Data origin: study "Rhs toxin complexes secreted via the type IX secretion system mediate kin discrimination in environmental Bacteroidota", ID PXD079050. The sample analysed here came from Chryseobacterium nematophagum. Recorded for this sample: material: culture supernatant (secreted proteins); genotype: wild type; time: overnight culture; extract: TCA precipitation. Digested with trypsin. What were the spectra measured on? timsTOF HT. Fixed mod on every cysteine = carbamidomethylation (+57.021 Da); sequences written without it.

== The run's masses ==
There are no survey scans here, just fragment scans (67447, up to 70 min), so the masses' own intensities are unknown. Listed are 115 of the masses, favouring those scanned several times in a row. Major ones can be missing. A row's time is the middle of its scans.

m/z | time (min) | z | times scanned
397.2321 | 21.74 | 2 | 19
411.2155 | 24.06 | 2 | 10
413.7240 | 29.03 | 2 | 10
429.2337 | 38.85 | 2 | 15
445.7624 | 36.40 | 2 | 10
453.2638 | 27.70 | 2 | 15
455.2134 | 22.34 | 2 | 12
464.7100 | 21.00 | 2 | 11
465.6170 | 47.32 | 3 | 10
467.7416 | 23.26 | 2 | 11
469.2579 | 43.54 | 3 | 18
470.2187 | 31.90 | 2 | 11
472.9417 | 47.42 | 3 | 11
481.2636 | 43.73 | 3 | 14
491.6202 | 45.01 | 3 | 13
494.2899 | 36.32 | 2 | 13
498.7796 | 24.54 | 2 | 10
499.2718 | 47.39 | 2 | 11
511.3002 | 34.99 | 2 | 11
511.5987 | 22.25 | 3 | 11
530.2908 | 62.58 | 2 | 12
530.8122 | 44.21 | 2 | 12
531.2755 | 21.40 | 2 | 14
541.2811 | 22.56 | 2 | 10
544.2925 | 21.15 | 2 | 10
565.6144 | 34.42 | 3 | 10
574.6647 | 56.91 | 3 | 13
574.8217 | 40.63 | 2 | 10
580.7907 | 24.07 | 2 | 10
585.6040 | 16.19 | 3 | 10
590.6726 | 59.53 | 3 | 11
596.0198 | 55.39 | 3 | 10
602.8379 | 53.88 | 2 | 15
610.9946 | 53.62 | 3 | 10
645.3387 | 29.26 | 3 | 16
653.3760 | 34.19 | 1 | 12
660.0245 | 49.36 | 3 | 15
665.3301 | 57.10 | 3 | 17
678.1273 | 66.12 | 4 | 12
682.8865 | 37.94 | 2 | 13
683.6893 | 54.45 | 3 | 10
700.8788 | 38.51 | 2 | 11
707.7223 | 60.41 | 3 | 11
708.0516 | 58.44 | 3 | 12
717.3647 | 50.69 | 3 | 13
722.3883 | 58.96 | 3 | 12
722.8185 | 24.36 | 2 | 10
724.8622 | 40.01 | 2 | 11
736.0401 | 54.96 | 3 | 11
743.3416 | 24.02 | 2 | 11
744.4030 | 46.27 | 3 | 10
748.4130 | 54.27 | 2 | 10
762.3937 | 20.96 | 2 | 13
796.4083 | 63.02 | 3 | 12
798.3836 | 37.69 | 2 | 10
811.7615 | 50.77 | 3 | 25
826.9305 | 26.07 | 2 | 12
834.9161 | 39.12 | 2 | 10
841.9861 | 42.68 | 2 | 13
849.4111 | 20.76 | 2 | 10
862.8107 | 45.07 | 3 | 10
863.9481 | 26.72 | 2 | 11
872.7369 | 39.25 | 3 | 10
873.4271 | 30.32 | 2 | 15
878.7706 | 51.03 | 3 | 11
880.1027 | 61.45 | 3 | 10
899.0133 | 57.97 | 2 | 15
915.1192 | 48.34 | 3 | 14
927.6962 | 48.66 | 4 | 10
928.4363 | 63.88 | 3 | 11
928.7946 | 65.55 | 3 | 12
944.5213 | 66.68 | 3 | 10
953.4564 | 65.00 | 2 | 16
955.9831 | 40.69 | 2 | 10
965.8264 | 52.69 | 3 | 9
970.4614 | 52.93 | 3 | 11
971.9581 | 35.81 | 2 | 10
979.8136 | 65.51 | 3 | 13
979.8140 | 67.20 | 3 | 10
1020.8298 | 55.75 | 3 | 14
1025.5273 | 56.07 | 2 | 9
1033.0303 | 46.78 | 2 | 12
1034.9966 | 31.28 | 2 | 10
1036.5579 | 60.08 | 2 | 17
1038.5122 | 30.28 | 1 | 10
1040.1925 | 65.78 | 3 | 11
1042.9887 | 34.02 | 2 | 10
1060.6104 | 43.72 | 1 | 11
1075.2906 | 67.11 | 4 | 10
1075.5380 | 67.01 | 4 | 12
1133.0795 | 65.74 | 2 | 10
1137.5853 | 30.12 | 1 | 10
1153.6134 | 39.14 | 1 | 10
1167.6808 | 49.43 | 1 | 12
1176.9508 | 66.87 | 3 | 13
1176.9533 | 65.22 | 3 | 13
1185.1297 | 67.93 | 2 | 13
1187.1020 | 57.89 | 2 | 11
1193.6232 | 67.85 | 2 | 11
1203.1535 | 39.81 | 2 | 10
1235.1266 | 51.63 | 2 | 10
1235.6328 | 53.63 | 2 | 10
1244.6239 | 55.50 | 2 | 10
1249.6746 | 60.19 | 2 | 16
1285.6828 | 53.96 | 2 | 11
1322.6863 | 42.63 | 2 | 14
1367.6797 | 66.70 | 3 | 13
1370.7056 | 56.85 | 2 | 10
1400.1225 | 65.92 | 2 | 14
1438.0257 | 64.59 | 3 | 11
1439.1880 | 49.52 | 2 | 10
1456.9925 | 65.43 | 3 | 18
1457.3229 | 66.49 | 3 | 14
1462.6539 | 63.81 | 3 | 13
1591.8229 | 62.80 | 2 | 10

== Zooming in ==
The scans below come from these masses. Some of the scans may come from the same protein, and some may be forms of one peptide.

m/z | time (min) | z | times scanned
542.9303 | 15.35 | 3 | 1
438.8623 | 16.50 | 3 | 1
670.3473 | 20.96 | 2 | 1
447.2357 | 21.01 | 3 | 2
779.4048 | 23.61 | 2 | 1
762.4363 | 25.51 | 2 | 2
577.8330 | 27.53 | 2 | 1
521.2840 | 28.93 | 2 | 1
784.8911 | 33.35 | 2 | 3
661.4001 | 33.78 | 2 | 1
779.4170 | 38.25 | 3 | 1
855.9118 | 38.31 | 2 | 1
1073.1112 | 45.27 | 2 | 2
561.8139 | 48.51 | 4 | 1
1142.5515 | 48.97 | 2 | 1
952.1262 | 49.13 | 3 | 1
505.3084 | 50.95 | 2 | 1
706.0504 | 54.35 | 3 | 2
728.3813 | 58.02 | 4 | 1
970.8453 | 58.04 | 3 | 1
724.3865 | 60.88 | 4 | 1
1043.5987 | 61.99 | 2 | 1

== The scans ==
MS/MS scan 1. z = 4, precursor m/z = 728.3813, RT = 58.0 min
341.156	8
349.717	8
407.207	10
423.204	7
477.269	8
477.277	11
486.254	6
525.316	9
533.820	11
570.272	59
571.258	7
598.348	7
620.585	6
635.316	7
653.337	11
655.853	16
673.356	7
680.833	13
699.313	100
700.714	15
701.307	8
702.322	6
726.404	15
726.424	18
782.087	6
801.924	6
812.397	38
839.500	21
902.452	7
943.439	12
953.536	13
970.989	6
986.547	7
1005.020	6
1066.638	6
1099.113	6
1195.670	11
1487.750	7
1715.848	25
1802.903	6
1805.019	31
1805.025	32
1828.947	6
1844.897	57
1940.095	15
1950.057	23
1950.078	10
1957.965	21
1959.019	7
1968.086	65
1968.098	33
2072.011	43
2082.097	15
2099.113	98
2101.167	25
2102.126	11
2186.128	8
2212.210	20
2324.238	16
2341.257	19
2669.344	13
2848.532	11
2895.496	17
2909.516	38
Call: IKNPSSVLNLEDLKPGVYMLEFTM(+15.99)R (99%)
Source protein: T9SS C-terminal target domain-containing protein (D1632_04240, A0A3M7LG79)
What each peak is: 341.156 -> y5-H2O^2, 423.204 -> y3, 477.277 -> b9^2, 486.254 -> int(EDLK), 533.820 -> b10^2, 570.272 -> y4, 598.348 -> b11^2, 635.316 -> y5-CH4SO, 653.337 -> y16^3, 655.853 -> b12^2, 699.313 -> y5, 726.424 -> b7, 812.397 -> y6, 839.500 -> b8, 943.439 -> y7, 953.536 -> b9, 970.989 -> y16-NH3^2, 1066.638 -> b10, 1195.670 -> b11, 1487.750 -> y12, 1715.848 -> y14, 1805.019 -> b17, 1844.897 -> y15, 1940.095 -> a18, 1950.078 -> b18-H2O, 1957.965 -> y16, 1968.086 -> b18, 2072.011 -> y17, 2082.097 -> b19-NH3, 2099.113 -> b19, 2212.210 -> b20, 2324.238 -> b21-NH3, 2341.257 -> b21, 2669.344 -> y23

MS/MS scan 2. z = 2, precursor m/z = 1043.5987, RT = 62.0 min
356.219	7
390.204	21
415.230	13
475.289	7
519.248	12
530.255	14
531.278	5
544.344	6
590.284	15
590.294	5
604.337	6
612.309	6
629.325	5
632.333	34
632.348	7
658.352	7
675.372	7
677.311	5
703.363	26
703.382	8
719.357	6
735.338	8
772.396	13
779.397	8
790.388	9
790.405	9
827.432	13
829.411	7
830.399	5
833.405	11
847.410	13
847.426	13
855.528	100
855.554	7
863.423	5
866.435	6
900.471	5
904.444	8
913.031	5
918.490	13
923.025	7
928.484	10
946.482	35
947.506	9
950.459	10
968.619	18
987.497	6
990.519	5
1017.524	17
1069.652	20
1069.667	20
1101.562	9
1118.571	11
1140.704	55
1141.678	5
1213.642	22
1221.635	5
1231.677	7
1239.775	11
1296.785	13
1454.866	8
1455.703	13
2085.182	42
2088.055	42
Call: IEFIEASGVATLPLTNIGLK (99%)
Source protein: TlpA family protein disulfide reductase (D1632_17465, A0A3M7L803)
What each peak is: 390.204 -> b3, 544.344 -> y5, 604.337 -> a5, 632.333 -> b5, 675.372 -> a6, 703.363 -> b6, 772.396 -> b7-H2O, 790.405 -> b7, 829.411 -> b8-H2O, 847.426 -> b8, 855.528 -> y8, 928.484 -> b9-H2O, 946.482 -> b9, 968.619 -> y9, 1017.524 -> b10, 1069.667 -> y10, 1118.571 -> b11, 1140.704 -> y11, 1213.642 -> b12-H2O, 1231.677 -> b12, 1239.775 -> y12, 1296.785 -> y13, 1454.866 -> y15
Probable second peptide in the scan: LEEFIFSGTISGIYDPNGK (2+, m/z 1044.02): 415.230 -> y4, 519.248 -> b4, 779.397 -> b6, 866.435 -> b7, 950.459 -> y9

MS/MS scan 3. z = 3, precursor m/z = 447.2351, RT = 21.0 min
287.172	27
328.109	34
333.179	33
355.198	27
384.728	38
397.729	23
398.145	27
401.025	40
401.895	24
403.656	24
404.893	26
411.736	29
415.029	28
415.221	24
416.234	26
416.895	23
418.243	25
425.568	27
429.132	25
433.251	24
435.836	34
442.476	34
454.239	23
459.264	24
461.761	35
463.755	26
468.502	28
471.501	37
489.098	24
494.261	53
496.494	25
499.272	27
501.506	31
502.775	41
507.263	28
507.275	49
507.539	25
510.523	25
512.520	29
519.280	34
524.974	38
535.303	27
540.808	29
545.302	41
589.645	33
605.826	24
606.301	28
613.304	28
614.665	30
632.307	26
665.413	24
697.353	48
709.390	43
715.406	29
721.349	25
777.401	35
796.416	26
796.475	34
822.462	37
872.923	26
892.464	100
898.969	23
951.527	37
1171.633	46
Call: MEKEISKAEFK (90%)
Source protein: NHLP leader peptide family natural product (D1632_12440, A0A3M7L8S7)
What each peak is: 355.198 -> y6^2, 411.736 -> y7^2, 494.261 -> y4, 613.304 -> b5-H2O, 709.390 -> y6, 822.462 -> y7, 951.527 -> y8

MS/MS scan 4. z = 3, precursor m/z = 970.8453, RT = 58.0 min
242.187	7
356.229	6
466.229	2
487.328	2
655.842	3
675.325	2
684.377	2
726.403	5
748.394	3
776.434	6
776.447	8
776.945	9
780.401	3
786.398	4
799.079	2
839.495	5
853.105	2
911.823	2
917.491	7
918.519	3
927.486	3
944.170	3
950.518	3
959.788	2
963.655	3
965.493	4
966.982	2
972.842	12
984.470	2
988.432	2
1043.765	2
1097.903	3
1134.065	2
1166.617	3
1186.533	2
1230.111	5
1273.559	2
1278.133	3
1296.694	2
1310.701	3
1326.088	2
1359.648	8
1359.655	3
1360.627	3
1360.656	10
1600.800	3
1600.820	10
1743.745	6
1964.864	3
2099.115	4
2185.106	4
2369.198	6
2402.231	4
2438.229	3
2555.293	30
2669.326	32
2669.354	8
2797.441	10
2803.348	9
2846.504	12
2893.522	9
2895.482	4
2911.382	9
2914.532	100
The same neutral mass as scan 1, in a different charge state and at about the same time. Recurring here: that scan's b8, b12^2, b19 and y23.
Call: IKNPSSVLNLEDLKPGVYMLEFTM(+15.99)R (55%); else IKNPSSVLNLEDLKPGVYM(+15.99)LEFTMR (35%)
Too few site-determining ions to place the modification firmly.
Source protein: T9SS C-terminal target domain-containing protein (D1632_04240, A0A3M7LG79)
What each peak is for the leading candidate: 242.187 -> b2, 356.229 -> b3, 655.842 -> b12^2, 726.403 -> b7, 748.394 -> y6-CH4SO, 776.447 -> b14^2, 776.945 -> b14^2 M+1, 839.495 -> b8, 1134.065 -> y19-NH3^2, 1278.133 -> y22^2, 1310.701 -> b12, 1359.648 -> y11, 1360.656 -> y11 M+1, 1600.820 -> y13, 2099.115 -> b19, 2185.106 -> y18, 2555.293 -> y22, 2669.326 -> y23, 2797.441 -> y24

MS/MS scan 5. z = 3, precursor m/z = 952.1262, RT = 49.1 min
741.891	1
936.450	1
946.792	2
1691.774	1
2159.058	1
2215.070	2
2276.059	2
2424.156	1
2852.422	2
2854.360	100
Call: ICASHAGLTLGEDGATHQVLEDIGMMK (60%)
Source protein: Transketolase family protein (D1632_15335, A0A3M7L853), if the peptide is right
What each peak is: 936.450 -> y8, 1691.774 -> b17, 2215.070 -> y21, 2276.059 -> b22, 2854.360 -> prec

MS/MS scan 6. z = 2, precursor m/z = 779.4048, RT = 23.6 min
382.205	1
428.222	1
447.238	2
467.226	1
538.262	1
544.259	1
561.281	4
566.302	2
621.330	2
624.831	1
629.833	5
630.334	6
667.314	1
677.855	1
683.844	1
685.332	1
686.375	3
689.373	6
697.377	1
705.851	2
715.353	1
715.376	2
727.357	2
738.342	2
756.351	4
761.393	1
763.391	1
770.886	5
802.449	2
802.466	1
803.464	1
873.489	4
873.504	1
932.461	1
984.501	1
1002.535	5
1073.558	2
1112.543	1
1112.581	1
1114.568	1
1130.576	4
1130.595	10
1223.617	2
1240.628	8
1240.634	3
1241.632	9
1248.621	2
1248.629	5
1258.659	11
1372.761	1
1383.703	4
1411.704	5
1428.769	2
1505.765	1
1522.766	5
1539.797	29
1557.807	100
Call: EGIQGAEAIKNHYK (99%)
Source protein: Probable transaldolase (fsa, A0A3M7L8T4)
What each peak is: 428.222 -> b4, 447.238 -> y3, 467.226 -> b5-H2O, 538.262 -> b6-H2O, 544.259 -> y4-NH3, 561.281 -> y4, 621.330 -> y11-NH3^2, 624.831 -> b12^2, 629.833 -> y11^2, 630.334 -> y11^2 M+1, 667.314 -> b7-H2O, 677.855 -> y12-NH3^2, 686.375 -> y12^2, 689.373 -> y5, 738.342 -> b8-H2O, 756.351 -> b8, 770.886 -> prec-NH3^2, 802.449 -> y6, 873.489 -> y7, 1002.535 -> y8, 1073.558 -> y9, 1112.581 -> y10-H2O, 1130.595 -> y10, 1240.634 -> y11-H2O, 1241.632 -> y11-NH3, 1248.629 -> b12, 1258.659 -> y11, 1383.703 -> a13, 1411.704 -> b13, 1428.769 -> y13, 1557.807 -> prec

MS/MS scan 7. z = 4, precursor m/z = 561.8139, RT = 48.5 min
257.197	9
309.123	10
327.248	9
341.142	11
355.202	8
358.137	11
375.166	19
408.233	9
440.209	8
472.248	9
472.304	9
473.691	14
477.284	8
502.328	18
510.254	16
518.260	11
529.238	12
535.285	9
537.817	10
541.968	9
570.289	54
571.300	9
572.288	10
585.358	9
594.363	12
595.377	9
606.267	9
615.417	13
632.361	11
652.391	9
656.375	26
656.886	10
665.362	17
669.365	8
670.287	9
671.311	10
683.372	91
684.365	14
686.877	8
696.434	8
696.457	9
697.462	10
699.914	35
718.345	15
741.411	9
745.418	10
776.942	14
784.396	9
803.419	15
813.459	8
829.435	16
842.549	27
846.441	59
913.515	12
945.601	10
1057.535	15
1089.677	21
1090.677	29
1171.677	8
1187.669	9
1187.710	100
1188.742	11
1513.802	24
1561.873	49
Call: KPENTIYPNPFTNILNIKK (99%)
Source protein: T9SS C-terminal target domain-containing protein (D1632_04240, A0A3M7LG79)
What each peak is: 257.197 -> y2-H2O, 355.202 -> b3, 375.166 -> int(YPN), 472.248 -> b8^2, 472.304 -> y8^2, 502.328 -> y4, 570.289 -> b5, 585.358 -> y10-H2O^2, 594.363 -> y10^2, 615.417 -> y5, 665.362 -> b6-H2O, 683.372 -> b6, 699.914 -> y12^2, 718.345 -> int(PENTIY), 842.549 -> y7, 846.441 -> b7, 1057.535 -> b9, 1090.677 -> y9, 1187.710 -> y10, 1561.873 -> y13

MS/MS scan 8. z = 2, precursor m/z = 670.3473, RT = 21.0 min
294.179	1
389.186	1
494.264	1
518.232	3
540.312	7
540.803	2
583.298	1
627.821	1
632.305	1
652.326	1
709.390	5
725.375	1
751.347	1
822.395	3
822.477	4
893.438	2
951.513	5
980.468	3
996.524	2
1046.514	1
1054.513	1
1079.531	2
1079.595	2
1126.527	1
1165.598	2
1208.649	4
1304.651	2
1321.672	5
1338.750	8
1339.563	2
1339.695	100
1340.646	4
The same neutral mass as scan 3, in a different charge state and at about the same time. Recurring here: scan 3's y4, y6, y7 and y8.
Call: MEKEISKAEFK (99%)
Source protein: NHLP leader peptide family natural product (D1632_12440, A0A3M7L8S7)
What each peak is: 294.179 -> y2, 389.186 -> b3, 494.264 -> y4, 518.232 -> b4, 540.312 -> y9^2, 709.390 -> y6, 822.477 -> y7, 951.513 -> y8, 1046.514 -> b9, 1079.595 -> y9, 1208.649 -> y10, 1339.695 -> prec
Probable second peptide in the scan: VYVSAGSSTNQTK (2+, m/z 671.33): 822.395 -> y8, 893.438 -> y9, 980.468 -> y10, 1079.531 -> y11

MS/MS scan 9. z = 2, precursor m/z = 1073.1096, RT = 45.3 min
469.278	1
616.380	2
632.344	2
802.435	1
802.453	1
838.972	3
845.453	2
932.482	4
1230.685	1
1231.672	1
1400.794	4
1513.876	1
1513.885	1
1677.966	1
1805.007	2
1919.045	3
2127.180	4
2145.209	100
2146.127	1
Call: FKEILNGEQINEIIPFLK (55%)
Source protein: Uncharacterized protein (D1632_16060, A0A3M7L8K5), if the peptide is right
What each peak is: 802.453 -> b7, 1400.794 -> y12

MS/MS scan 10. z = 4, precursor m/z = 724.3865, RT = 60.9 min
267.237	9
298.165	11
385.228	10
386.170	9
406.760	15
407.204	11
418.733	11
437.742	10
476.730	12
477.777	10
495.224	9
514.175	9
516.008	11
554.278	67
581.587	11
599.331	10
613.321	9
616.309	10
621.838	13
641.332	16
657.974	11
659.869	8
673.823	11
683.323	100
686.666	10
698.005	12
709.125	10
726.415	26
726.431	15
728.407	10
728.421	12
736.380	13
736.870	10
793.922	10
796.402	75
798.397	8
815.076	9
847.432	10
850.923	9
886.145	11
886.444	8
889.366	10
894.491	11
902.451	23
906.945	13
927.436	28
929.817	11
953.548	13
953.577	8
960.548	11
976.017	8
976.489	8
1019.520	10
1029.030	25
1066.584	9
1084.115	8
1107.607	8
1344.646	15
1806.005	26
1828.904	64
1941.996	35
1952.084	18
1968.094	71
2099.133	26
Relative to scan 1, this peptide measures about 15.98 Da lighter. The peaks in common include that scan's b7, b9, b18 and b19. Moved by the same mass: scan 1's y5 to 683.323, y6 to 796.402, y15 to 1828.904, y16 to 1941.996.
Call: IKNPSSVLNLEDLKPGVYMLEFTMR (90%)
Source protein: T9SS C-terminal target domain-containing protein (D1632_04240, A0A3M7LG79)
What each peak is: 386.170 -> int(NPSS), 407.204 -> y3, 554.278 -> y4, 683.323 -> y5, 726.415 -> b7, 736.380 -> y12^2, 796.402 -> y6, 953.548 -> b9, 1019.520 -> y17-H2O^2, 1828.904 -> y15, 1941.996 -> y16, 1968.094 -> b18, 2099.133 -> b19

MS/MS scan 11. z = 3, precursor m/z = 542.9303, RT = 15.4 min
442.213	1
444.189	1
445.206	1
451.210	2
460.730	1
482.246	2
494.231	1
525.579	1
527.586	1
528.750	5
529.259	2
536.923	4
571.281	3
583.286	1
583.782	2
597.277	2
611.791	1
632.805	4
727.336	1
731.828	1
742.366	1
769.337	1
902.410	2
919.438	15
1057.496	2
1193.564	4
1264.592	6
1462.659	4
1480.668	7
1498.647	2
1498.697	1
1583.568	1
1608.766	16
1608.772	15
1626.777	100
Call: RRGEFSADHHASEK (90%)
Source protein: Uridine phosphorylase (D1631_10225, A0A3M7TG84)
What each peak is: 451.210 -> b8-H2O^2, 482.246 -> b4-NH3, 528.750 -> b9^2, 536.923 -> prec-H2O^3, 571.281 -> y5, 597.277 -> b10^2, 632.805 -> b11^2, 727.336 -> y13-NH3^2, 731.828 -> b13-H2O^2, 902.410 -> b8-NH3, 919.438 -> b8, 1193.564 -> b10, 1264.592 -> b11, 1462.659 -> b13-H2O, 1480.668 -> b13, 1626.777 -> prec

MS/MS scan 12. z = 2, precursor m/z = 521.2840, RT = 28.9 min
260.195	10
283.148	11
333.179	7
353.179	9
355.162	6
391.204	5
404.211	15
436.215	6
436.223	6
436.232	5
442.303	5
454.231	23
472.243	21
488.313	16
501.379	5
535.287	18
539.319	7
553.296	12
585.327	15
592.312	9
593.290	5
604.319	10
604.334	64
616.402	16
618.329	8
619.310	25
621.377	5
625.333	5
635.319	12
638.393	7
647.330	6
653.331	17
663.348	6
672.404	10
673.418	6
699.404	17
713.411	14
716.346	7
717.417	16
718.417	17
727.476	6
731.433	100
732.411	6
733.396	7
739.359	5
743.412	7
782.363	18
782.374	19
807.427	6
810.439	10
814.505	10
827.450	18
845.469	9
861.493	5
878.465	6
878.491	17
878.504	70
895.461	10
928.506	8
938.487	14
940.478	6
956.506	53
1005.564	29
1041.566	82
Call: YFDKVEIK (99%)
Source protein: Uridine phosphorylase (D1631_10225, A0A3M7TG84)
What each peak is: 260.195 -> y2, 283.148 -> a2, 472.243 -> int(DKVE), 488.313 -> y4, 616.402 -> y5, 625.333 -> a5, 635.319 -> b5-H2O, 653.331 -> b5, 713.411 -> y6-H2O, 731.433 -> y6, 782.374 -> b6, 878.504 -> y7, 895.461 -> b7, 1041.566 -> prec

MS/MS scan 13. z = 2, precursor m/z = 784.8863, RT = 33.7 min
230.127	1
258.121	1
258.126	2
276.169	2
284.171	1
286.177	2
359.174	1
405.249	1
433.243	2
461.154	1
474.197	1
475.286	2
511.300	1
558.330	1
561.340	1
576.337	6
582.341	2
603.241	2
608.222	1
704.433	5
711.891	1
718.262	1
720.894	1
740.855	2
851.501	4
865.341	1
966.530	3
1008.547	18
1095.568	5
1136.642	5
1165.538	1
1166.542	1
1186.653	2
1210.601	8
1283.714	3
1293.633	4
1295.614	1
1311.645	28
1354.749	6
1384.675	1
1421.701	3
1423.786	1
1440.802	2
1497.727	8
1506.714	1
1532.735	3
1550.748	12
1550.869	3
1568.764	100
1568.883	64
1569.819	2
Call: AWTDEDFKTSLQK (99%)
Source protein: NHLP leader peptide family natural product (D1632_12440, A0A3M7L8S7)
What each peak is: 230.127 -> a2, 258.126 -> b2, 359.174 -> b3, 461.154 -> int(TDED), 474.197 -> b4, 475.286 -> y4, 558.330 -> y5-H2O, 576.337 -> y5, 603.241 -> b5, 704.433 -> y6, 718.262 -> b6, 740.855 -> y12-NH3^2, 851.501 -> y7, 865.341 -> b7, 966.530 -> y8, 1095.568 -> y9, 1210.601 -> y10, 1293.633 -> y11-H2O, 1311.645 -> y11, 1497.727 -> y12, 1568.764 -> prec

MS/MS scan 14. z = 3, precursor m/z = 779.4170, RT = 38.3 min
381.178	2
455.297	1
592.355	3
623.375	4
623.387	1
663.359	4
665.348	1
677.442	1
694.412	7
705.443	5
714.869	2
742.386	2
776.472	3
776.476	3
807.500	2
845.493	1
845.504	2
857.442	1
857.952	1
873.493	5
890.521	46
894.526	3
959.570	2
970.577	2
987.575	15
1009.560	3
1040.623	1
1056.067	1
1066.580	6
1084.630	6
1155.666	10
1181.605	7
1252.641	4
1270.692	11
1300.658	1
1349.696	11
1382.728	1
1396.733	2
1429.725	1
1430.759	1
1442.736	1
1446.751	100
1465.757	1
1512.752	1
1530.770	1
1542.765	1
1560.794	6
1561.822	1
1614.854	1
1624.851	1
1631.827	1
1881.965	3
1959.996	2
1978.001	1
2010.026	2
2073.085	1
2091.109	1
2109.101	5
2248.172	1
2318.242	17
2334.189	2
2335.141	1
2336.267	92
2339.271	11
Call: VKNIHASGVCVVSKTPDIANAR (90%)
Source protein: Gfo/Idh/MocA family oxidoreductase (D1632_12920, A0A3M7L8P5)
What each peak is: 455.297 -> b4, 592.355 -> b5, 857.442 -> y8, 1270.692 -> y12, 1430.759 -> y13, 1881.965 -> y18, 1959.996 -> b19-NH3, 1978.001 -> y19-NH3, 2073.085 -> b20-H2O, 2091.109 -> b20, 2109.101 -> y20

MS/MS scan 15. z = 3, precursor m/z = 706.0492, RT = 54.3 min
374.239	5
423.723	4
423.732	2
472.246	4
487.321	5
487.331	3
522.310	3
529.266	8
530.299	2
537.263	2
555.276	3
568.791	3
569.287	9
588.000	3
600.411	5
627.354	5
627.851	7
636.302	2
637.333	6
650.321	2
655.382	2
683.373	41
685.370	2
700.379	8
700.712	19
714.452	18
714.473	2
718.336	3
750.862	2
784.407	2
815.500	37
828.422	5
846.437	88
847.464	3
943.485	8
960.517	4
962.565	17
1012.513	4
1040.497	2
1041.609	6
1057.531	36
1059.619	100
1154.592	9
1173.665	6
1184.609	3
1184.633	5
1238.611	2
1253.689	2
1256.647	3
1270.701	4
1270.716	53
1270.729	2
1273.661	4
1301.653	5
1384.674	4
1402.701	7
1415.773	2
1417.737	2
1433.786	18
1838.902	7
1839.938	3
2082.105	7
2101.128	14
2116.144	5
Against scan 7, the neutral mass is about 128.10 Da lighter. Recurring here: that scan's b6, b7, b8^2 and b9. Shifted by that mass: scan 7's y5 to 487.321 (y4 here), y7 to 714.452 (y6 here), y9 to 962.565 (y8 here), y10 to 1059.619 (y9 here), y13 to 1433.786 (y12 here).
Call: KPENTIYPNPFTNILNIK (99%)
Source protein: T9SS C-terminal target domain-containing protein (D1632_04240, A0A3M7LG79)
What each peak is: 374.239 -> y3, 423.723 -> b7^2, 472.246 -> b8^2, 487.321 -> y4, 529.266 -> b9^2, 555.276 -> int(PENTI), 568.791 -> b10-H2O^2, 569.287 -> b10-NH3^2, 600.411 -> y5, 627.354 -> y11-NH3^2, 627.851 -> y11-NH3^2 M+1, 655.382 -> a6, 683.373 -> b6, 700.379 -> prec-NH3^3, 700.712 -> prec-NH3^3 M+1, 714.452 -> y6, 718.336 -> int(PENTIY), 815.500 -> y7, 828.422 -> b7-H2O, 846.437 -> b7, 943.485 -> b8, 962.565 -> y8, 1040.497 -> b9-NH3, 1041.609 -> y9-H2O, 1057.531 -> b9, 1059.619 -> y9, 1154.592 -> b10, 1173.665 -> y10, 1253.689 -> y11-NH3, 1270.716 -> y11, 1273.661 -> a11, 1301.653 -> b11, 1402.701 -> b12, 1415.773 -> y12-H2O, 1433.786 -> y12, 1839.938 -> b16-NH3, 2116.144 -> prec

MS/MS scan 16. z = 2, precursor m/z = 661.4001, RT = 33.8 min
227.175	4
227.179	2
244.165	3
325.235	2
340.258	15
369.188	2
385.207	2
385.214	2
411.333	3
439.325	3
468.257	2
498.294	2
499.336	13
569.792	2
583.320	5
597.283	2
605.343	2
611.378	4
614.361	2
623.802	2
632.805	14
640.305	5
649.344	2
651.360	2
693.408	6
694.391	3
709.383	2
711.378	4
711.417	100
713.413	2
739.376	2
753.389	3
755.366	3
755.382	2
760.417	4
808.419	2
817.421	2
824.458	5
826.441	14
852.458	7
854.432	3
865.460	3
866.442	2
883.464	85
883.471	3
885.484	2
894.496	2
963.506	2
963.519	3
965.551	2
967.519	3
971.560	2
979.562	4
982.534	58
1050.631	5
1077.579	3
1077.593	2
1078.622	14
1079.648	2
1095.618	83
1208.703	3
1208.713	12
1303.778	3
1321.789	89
Call: IILVGDPDRVPK (99%)
Source protein: Uridine phosphorylase (D1631_10225, A0A3M7TG84)
What each peak is: 227.175 -> b2, 244.165 -> y2, 340.258 -> b3, 369.188 -> int(PDR), 385.207 -> int(LVGD), 411.333 -> a4, 439.325 -> b4, 468.257 -> int(PDRV), 499.336 -> y4, 611.378 -> b6, 614.361 -> y5, 693.408 -> y6-H2O, 694.391 -> y6-NH3, 711.417 -> y6, 826.441 -> y7, 865.460 -> y8-H2O, 866.442 -> y8-NH3, 883.464 -> y8, 979.562 -> b9, 982.534 -> y9, 1050.631 -> a10, 1077.593 -> y10-H2O, 1078.622 -> b10, 1095.618 -> y10, 1208.703 -> y11, 1321.789 -> prec

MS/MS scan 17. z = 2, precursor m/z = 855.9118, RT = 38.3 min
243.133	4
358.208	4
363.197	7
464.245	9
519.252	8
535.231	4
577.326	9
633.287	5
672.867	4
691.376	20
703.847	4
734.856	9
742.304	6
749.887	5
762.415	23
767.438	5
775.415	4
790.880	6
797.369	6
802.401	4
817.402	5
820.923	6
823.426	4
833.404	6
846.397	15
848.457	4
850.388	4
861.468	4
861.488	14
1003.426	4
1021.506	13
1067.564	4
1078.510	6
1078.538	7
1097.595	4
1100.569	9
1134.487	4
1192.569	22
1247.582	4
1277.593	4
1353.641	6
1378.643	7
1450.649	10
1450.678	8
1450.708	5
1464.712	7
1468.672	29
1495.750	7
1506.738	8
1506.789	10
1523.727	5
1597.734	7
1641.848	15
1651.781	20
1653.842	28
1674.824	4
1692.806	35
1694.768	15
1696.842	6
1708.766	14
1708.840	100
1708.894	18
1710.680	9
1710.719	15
Call: IEFENGCVANLTTSR (99%)
Source protein: Gfo/Idh/MocA family oxidoreductase (D1632_12920, A0A3M7L8P5)
What each peak is: 243.133 -> b2, 363.197 -> y3, 464.245 -> y4, 519.252 -> b4, 577.326 -> y5, 633.287 -> b5, 691.376 -> y6, 734.856 -> y13^2, 762.415 -> y7, 861.488 -> y8, 1003.426 -> b9-NH3, 1021.506 -> y9, 1078.538 -> y10, 1134.487 -> b10, 1192.569 -> y11, 1247.582 -> b11, 1450.678 -> y13-H2O, 1468.672 -> y13, 1597.734 -> y14

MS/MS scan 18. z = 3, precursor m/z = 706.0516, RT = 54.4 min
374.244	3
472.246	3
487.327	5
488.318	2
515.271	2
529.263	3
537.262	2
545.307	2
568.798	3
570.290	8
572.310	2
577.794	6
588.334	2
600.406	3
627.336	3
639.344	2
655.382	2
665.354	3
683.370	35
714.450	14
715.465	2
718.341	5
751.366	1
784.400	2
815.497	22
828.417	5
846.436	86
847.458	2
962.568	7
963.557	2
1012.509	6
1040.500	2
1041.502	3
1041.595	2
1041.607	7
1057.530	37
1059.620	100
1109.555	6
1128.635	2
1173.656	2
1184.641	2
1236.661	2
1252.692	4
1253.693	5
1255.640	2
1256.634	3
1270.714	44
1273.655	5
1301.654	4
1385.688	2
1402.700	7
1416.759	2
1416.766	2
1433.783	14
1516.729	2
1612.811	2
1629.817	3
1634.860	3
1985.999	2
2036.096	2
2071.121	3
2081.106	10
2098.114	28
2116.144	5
Same precursor as scan 15 and at about the same time. Shared peaks include that scan's y5, y6, y7, y8, y9, y10, y11 and y12.
Call: KPENTIYPNPFTNILNIK (99%)
Source protein: T9SS C-terminal target domain-containing protein (D1632_04240, A0A3M7LG79)
What each peak is: 374.244 -> y3, 472.246 -> b8^2, 487.327 -> y4, 529.263 -> b9^2, 570.290 -> b5, 577.794 -> b10^2, 600.406 -> y5, 665.354 -> b6-H2O, 683.370 -> b6, 714.450 -> y6, 718.341 -> int(PENTIY), 815.497 -> y7, 828.417 -> b7-H2O, 846.436 -> b7, 962.568 -> y8, 1040.500 -> b9-NH3, 1041.607 -> y9-H2O, 1057.530 -> b9, 1059.620 -> y9, 1173.656 -> y10, 1252.692 -> y11-H2O, 1253.693 -> y11-NH3, 1270.714 -> y11, 1273.655 -> a11, 1301.654 -> b11, 1385.688 -> b12-NH3, 1402.700 -> b12, 1416.759 -> y12-NH3, 1433.783 -> y12, 1516.729 -> b13, 1612.811 -> b14-NH3, 1629.817 -> b14, 2116.144 -> prec

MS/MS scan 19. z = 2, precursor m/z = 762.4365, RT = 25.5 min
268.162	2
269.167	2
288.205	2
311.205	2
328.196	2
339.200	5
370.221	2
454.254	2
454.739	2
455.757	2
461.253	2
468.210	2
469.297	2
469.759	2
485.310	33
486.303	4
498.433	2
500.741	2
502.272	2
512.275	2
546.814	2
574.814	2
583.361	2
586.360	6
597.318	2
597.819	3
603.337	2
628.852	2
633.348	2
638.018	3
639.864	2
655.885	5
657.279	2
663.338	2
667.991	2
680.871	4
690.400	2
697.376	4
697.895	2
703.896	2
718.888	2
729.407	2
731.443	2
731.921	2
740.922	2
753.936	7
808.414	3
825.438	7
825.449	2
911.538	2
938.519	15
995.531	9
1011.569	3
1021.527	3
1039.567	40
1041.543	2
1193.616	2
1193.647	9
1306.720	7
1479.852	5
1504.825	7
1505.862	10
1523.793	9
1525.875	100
Call: VNRVNNQLTPGIAK (99%)
Source protein: T9SS C-terminal target domain-containing protein (D1632_04240, A0A3M7LG79)
What each peak is: 370.221 -> b3, 461.253 -> b8-NH3^2, 469.297 -> b4, 469.759 -> b8^2, 485.310 -> y5, 586.360 -> y6, 597.318 -> b11^2, 655.885 -> y12^2, 680.871 -> b13-NH3^2, 697.376 -> b6, 703.896 -> y13-H2O^2, 753.936 -> prec-NH3^2, 808.414 -> b7-NH3, 825.438 -> b7, 938.519 -> b8, 1011.569 -> a9, 1039.567 -> b9, 1193.647 -> b11, 1306.720 -> b12

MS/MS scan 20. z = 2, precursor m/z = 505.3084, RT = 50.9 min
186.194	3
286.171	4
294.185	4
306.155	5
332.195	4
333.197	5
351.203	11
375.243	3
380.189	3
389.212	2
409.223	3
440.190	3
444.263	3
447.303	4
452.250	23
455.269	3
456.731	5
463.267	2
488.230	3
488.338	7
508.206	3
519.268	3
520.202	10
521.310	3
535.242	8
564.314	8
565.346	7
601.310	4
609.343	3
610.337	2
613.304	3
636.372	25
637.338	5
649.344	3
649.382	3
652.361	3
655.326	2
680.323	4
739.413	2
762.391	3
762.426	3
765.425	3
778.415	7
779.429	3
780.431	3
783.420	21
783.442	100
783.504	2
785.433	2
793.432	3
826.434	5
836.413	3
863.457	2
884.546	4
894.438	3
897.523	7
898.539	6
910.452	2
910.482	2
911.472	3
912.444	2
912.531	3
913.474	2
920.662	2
Call: ILFAITGFK (99%)
Source protein: TlpA family protein disulfide reductase (D1632_17465, A0A3M7L803)
What each peak is: 294.185 -> y2, 332.195 -> int(LFA), 351.203 -> y3, 452.250 -> y4, 636.372 -> y6, 765.425 -> y7-H2O, 783.442 -> y7

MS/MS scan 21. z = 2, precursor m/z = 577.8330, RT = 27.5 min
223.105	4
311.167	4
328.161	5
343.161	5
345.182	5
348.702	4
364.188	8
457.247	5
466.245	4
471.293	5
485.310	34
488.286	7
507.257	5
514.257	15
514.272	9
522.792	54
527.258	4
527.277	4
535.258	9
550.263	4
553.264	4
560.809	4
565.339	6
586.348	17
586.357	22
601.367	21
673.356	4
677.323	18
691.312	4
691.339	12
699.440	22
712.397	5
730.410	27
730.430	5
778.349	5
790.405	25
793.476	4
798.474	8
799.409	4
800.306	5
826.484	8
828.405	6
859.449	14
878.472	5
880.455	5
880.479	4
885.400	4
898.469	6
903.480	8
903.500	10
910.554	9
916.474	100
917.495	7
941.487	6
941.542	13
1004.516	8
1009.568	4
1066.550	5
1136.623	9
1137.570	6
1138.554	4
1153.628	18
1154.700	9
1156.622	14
Relative to scan 19, the neutral mass is about 369.21 Da lighter. The peaks in common include that scan's y5 and y6. Moved by the same mass: that scan's b6 to 328.161 (b3 here).
Call: VNNQLTPGIAK (90%)
Source protein: T9SS C-terminal target domain-containing protein (D1632_04240, A0A3M7LG79)
What each peak is: 328.161 -> b3, 485.310 -> y5, 586.357 -> y6, 699.440 -> y7, 941.542 -> y9
Probable second peptide in the scan: TNLHSVWDGK (2+, m/z 578.79): 466.245 -> b4, 691.339 -> y6, 828.405 -> y7, 941.487 -> y8

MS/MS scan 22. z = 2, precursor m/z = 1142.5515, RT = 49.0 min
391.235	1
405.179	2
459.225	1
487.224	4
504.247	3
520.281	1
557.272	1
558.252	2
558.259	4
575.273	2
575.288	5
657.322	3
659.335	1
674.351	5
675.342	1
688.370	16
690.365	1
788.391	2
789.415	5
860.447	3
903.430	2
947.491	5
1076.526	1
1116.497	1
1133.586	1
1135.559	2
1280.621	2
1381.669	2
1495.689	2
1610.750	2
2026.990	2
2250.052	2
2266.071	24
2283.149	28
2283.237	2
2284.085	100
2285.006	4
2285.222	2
Call: QEFVAVNDTFGESATPAELMK (99%)
Source protein: Transketolase family protein (D1632_15335, A0A3M7L853)
What each peak is: 391.235 -> y3, 405.179 -> b3, 487.224 -> b4-NH3, 504.247 -> b4, 520.281 -> y4, 557.272 -> b5-H2O, 558.259 -> b5-NH3, 575.288 -> b5, 657.322 -> b6-NH3, 674.351 -> b6, 688.370 -> y6, 788.391 -> b7, 789.415 -> y7, 860.447 -> y8, 903.430 -> b8, 947.491 -> y9, 1076.526 -> y10, 1280.621 -> y12, 1381.669 -> y13, 1495.689 -> b14, 1610.750 -> y15, 2026.990 -> y19, 2284.085 -> prec

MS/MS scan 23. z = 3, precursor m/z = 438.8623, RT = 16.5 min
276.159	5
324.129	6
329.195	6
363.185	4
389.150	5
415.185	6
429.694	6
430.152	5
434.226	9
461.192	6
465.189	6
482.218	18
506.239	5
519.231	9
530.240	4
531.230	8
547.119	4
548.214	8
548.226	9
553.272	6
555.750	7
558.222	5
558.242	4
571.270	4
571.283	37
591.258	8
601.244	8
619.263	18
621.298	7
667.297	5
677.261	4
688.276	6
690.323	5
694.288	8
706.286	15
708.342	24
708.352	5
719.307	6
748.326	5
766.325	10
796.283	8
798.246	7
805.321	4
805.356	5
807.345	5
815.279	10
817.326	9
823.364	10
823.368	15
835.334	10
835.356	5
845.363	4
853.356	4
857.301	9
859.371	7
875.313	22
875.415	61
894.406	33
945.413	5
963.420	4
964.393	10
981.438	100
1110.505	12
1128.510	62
Call: GEFSADHHASEK (99%)
Source protein: Uridine phosphorylase (D1631_10225, A0A3M7TG84)
What each peak is: 324.129 -> int(ADH), 363.185 -> y3, 434.226 -> y4, 461.192 -> int(ADHH), 482.218 -> y9-H2O^2, 553.272 -> y5-H2O, 555.750 -> y10-H2O^2, 571.283 -> y5, 708.342 -> y6, 805.356 -> y7-H2O, 823.368 -> y7, 894.406 -> y8, 963.420 -> y9-H2O, 981.438 -> y9, 1110.505 -> y10-H2O, 1128.510 -> y10

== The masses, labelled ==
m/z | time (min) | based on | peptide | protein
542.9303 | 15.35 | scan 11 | RRGEFSADHHASEK | Uridine phosphorylase (A0A3M7TG84)
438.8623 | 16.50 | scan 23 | GEFSADHHASEK | Uridine phosphorylase (A0A3M7TG84)
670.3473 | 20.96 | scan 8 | MEKEISKAEFK | NHLP leader peptide family natural product (A0A3M7L8S7)
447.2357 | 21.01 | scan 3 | MEKEISKAEFK | NHLP leader peptide family natural product (A0A3M7L8S7)
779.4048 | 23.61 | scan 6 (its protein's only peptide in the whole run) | EGIQGAEAIKNHYK | fsa (rests on one peptide)
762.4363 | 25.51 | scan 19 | VNRVNNQLTPGIAK | T9SS C-terminal target domain-containing protein (A0A3M7LG79)
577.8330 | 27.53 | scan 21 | VNNQLTPGIAK | T9SS C-terminal target domain-containing protein (A0A3M7LG79)
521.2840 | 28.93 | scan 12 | YFDKVEIK | Uridine phosphorylase (A0A3M7TG84)
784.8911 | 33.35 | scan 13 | AWTDEDFKTSLQK | NHLP leader peptide family natural product (A0A3M7L8S7)
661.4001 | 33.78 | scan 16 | IILVGDPDRVPK | Uridine phosphorylase (A0A3M7TG84)
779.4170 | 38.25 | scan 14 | VKNIHASGVCVVSKTPDIANAR | Gfo/Idh/MocA family oxidoreductase (A0A3M7L8P5)
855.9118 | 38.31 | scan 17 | IEFENGCVANLTTSR | Gfo/Idh/MocA family oxidoreductase (A0A3M7L8P5)
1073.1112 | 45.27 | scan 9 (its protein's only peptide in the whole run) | FKEILNGEQINEIIPFLK (uncertain) | Uncharacterized protein (A0A3M7L8K5), if the peptide is right (rests on one peptide)
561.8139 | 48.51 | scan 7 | KPENTIYPNPFTNILNIKK | T9SS C-terminal target domain-containing protein (A0A3M7LG79)
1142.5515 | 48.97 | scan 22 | QEFVAVNDTFGESATPAELMK | Transketolase family protein (A0A3M7L853)
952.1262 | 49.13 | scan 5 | ICASHAGLTLGEDGATHQVLEDIGMMK (uncertain) | Transketolase family protein (A0A3M7L853), if the peptide is right
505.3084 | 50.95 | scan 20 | ILFAITGFK | TlpA family protein disulfide reductase (A0A3M7L803)
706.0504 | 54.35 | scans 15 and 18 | KPENTIYPNPFTNILNIK | T9SS C-terminal target domain-containing protein (A0A3M7LG79)
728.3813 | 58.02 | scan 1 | IKNPSSVLNLEDLKPGVYMLEFTM(+15.99)R | T9SS C-terminal target domain-containing protein (A0A3M7LG79)
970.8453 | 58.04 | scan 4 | IKNPSSVLNLEDLKPGVYMLEFTM(+15.99)R (site uncertain) | T9SS C-terminal target domain-containing protein (A0A3M7LG79)
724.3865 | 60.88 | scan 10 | IKNPSSVLNLEDLKPGVYMLEFTMR | T9SS C-terminal target domain-containing protein (A0A3M7LG79)
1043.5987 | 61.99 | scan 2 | IEFIEASGVATLPLTNIGLK | TlpA family protein disulfide reductase (A0A3M7L803)

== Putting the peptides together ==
- Scans 1, 4, 7, 10, 15, 18, 19 and 21: 5 peptides of T9SS C-terminal target domain-containing protein (D1632_04240, A0A3M7LG79). These scans cover residues 180-193, 245-263 and 283-307 of its 319 residues.
- Scans 2 and 20: 2 peptides of TlpA family protein disulfide reductase (D1632_17465, A0A3M7L803). These scans cover residues 36-55 and 322-330 of its 510 residues.
- Scans 3, 8 and 13: 2 peptides of NHLP leader peptide family natural product (D1632_12440, A0A3M7L8S7). These scans cover residues 1-11 and 21-33 of its 102 residues.
- Scans 11, 12, 16 and 23: 4 peptides of Uridine phosphorylase (D1631_10225, A0A3M7TG84). These scans cover residues 32-43, 47-54 and 259-272 of its 284 residues.
- Scans 14 and 17: 2 peptides of Gfo/Idh/MocA family oxidoreductase (D1632_12920, A0A3M7L8P5). These scans cover residues 176-212 of its 320 residues.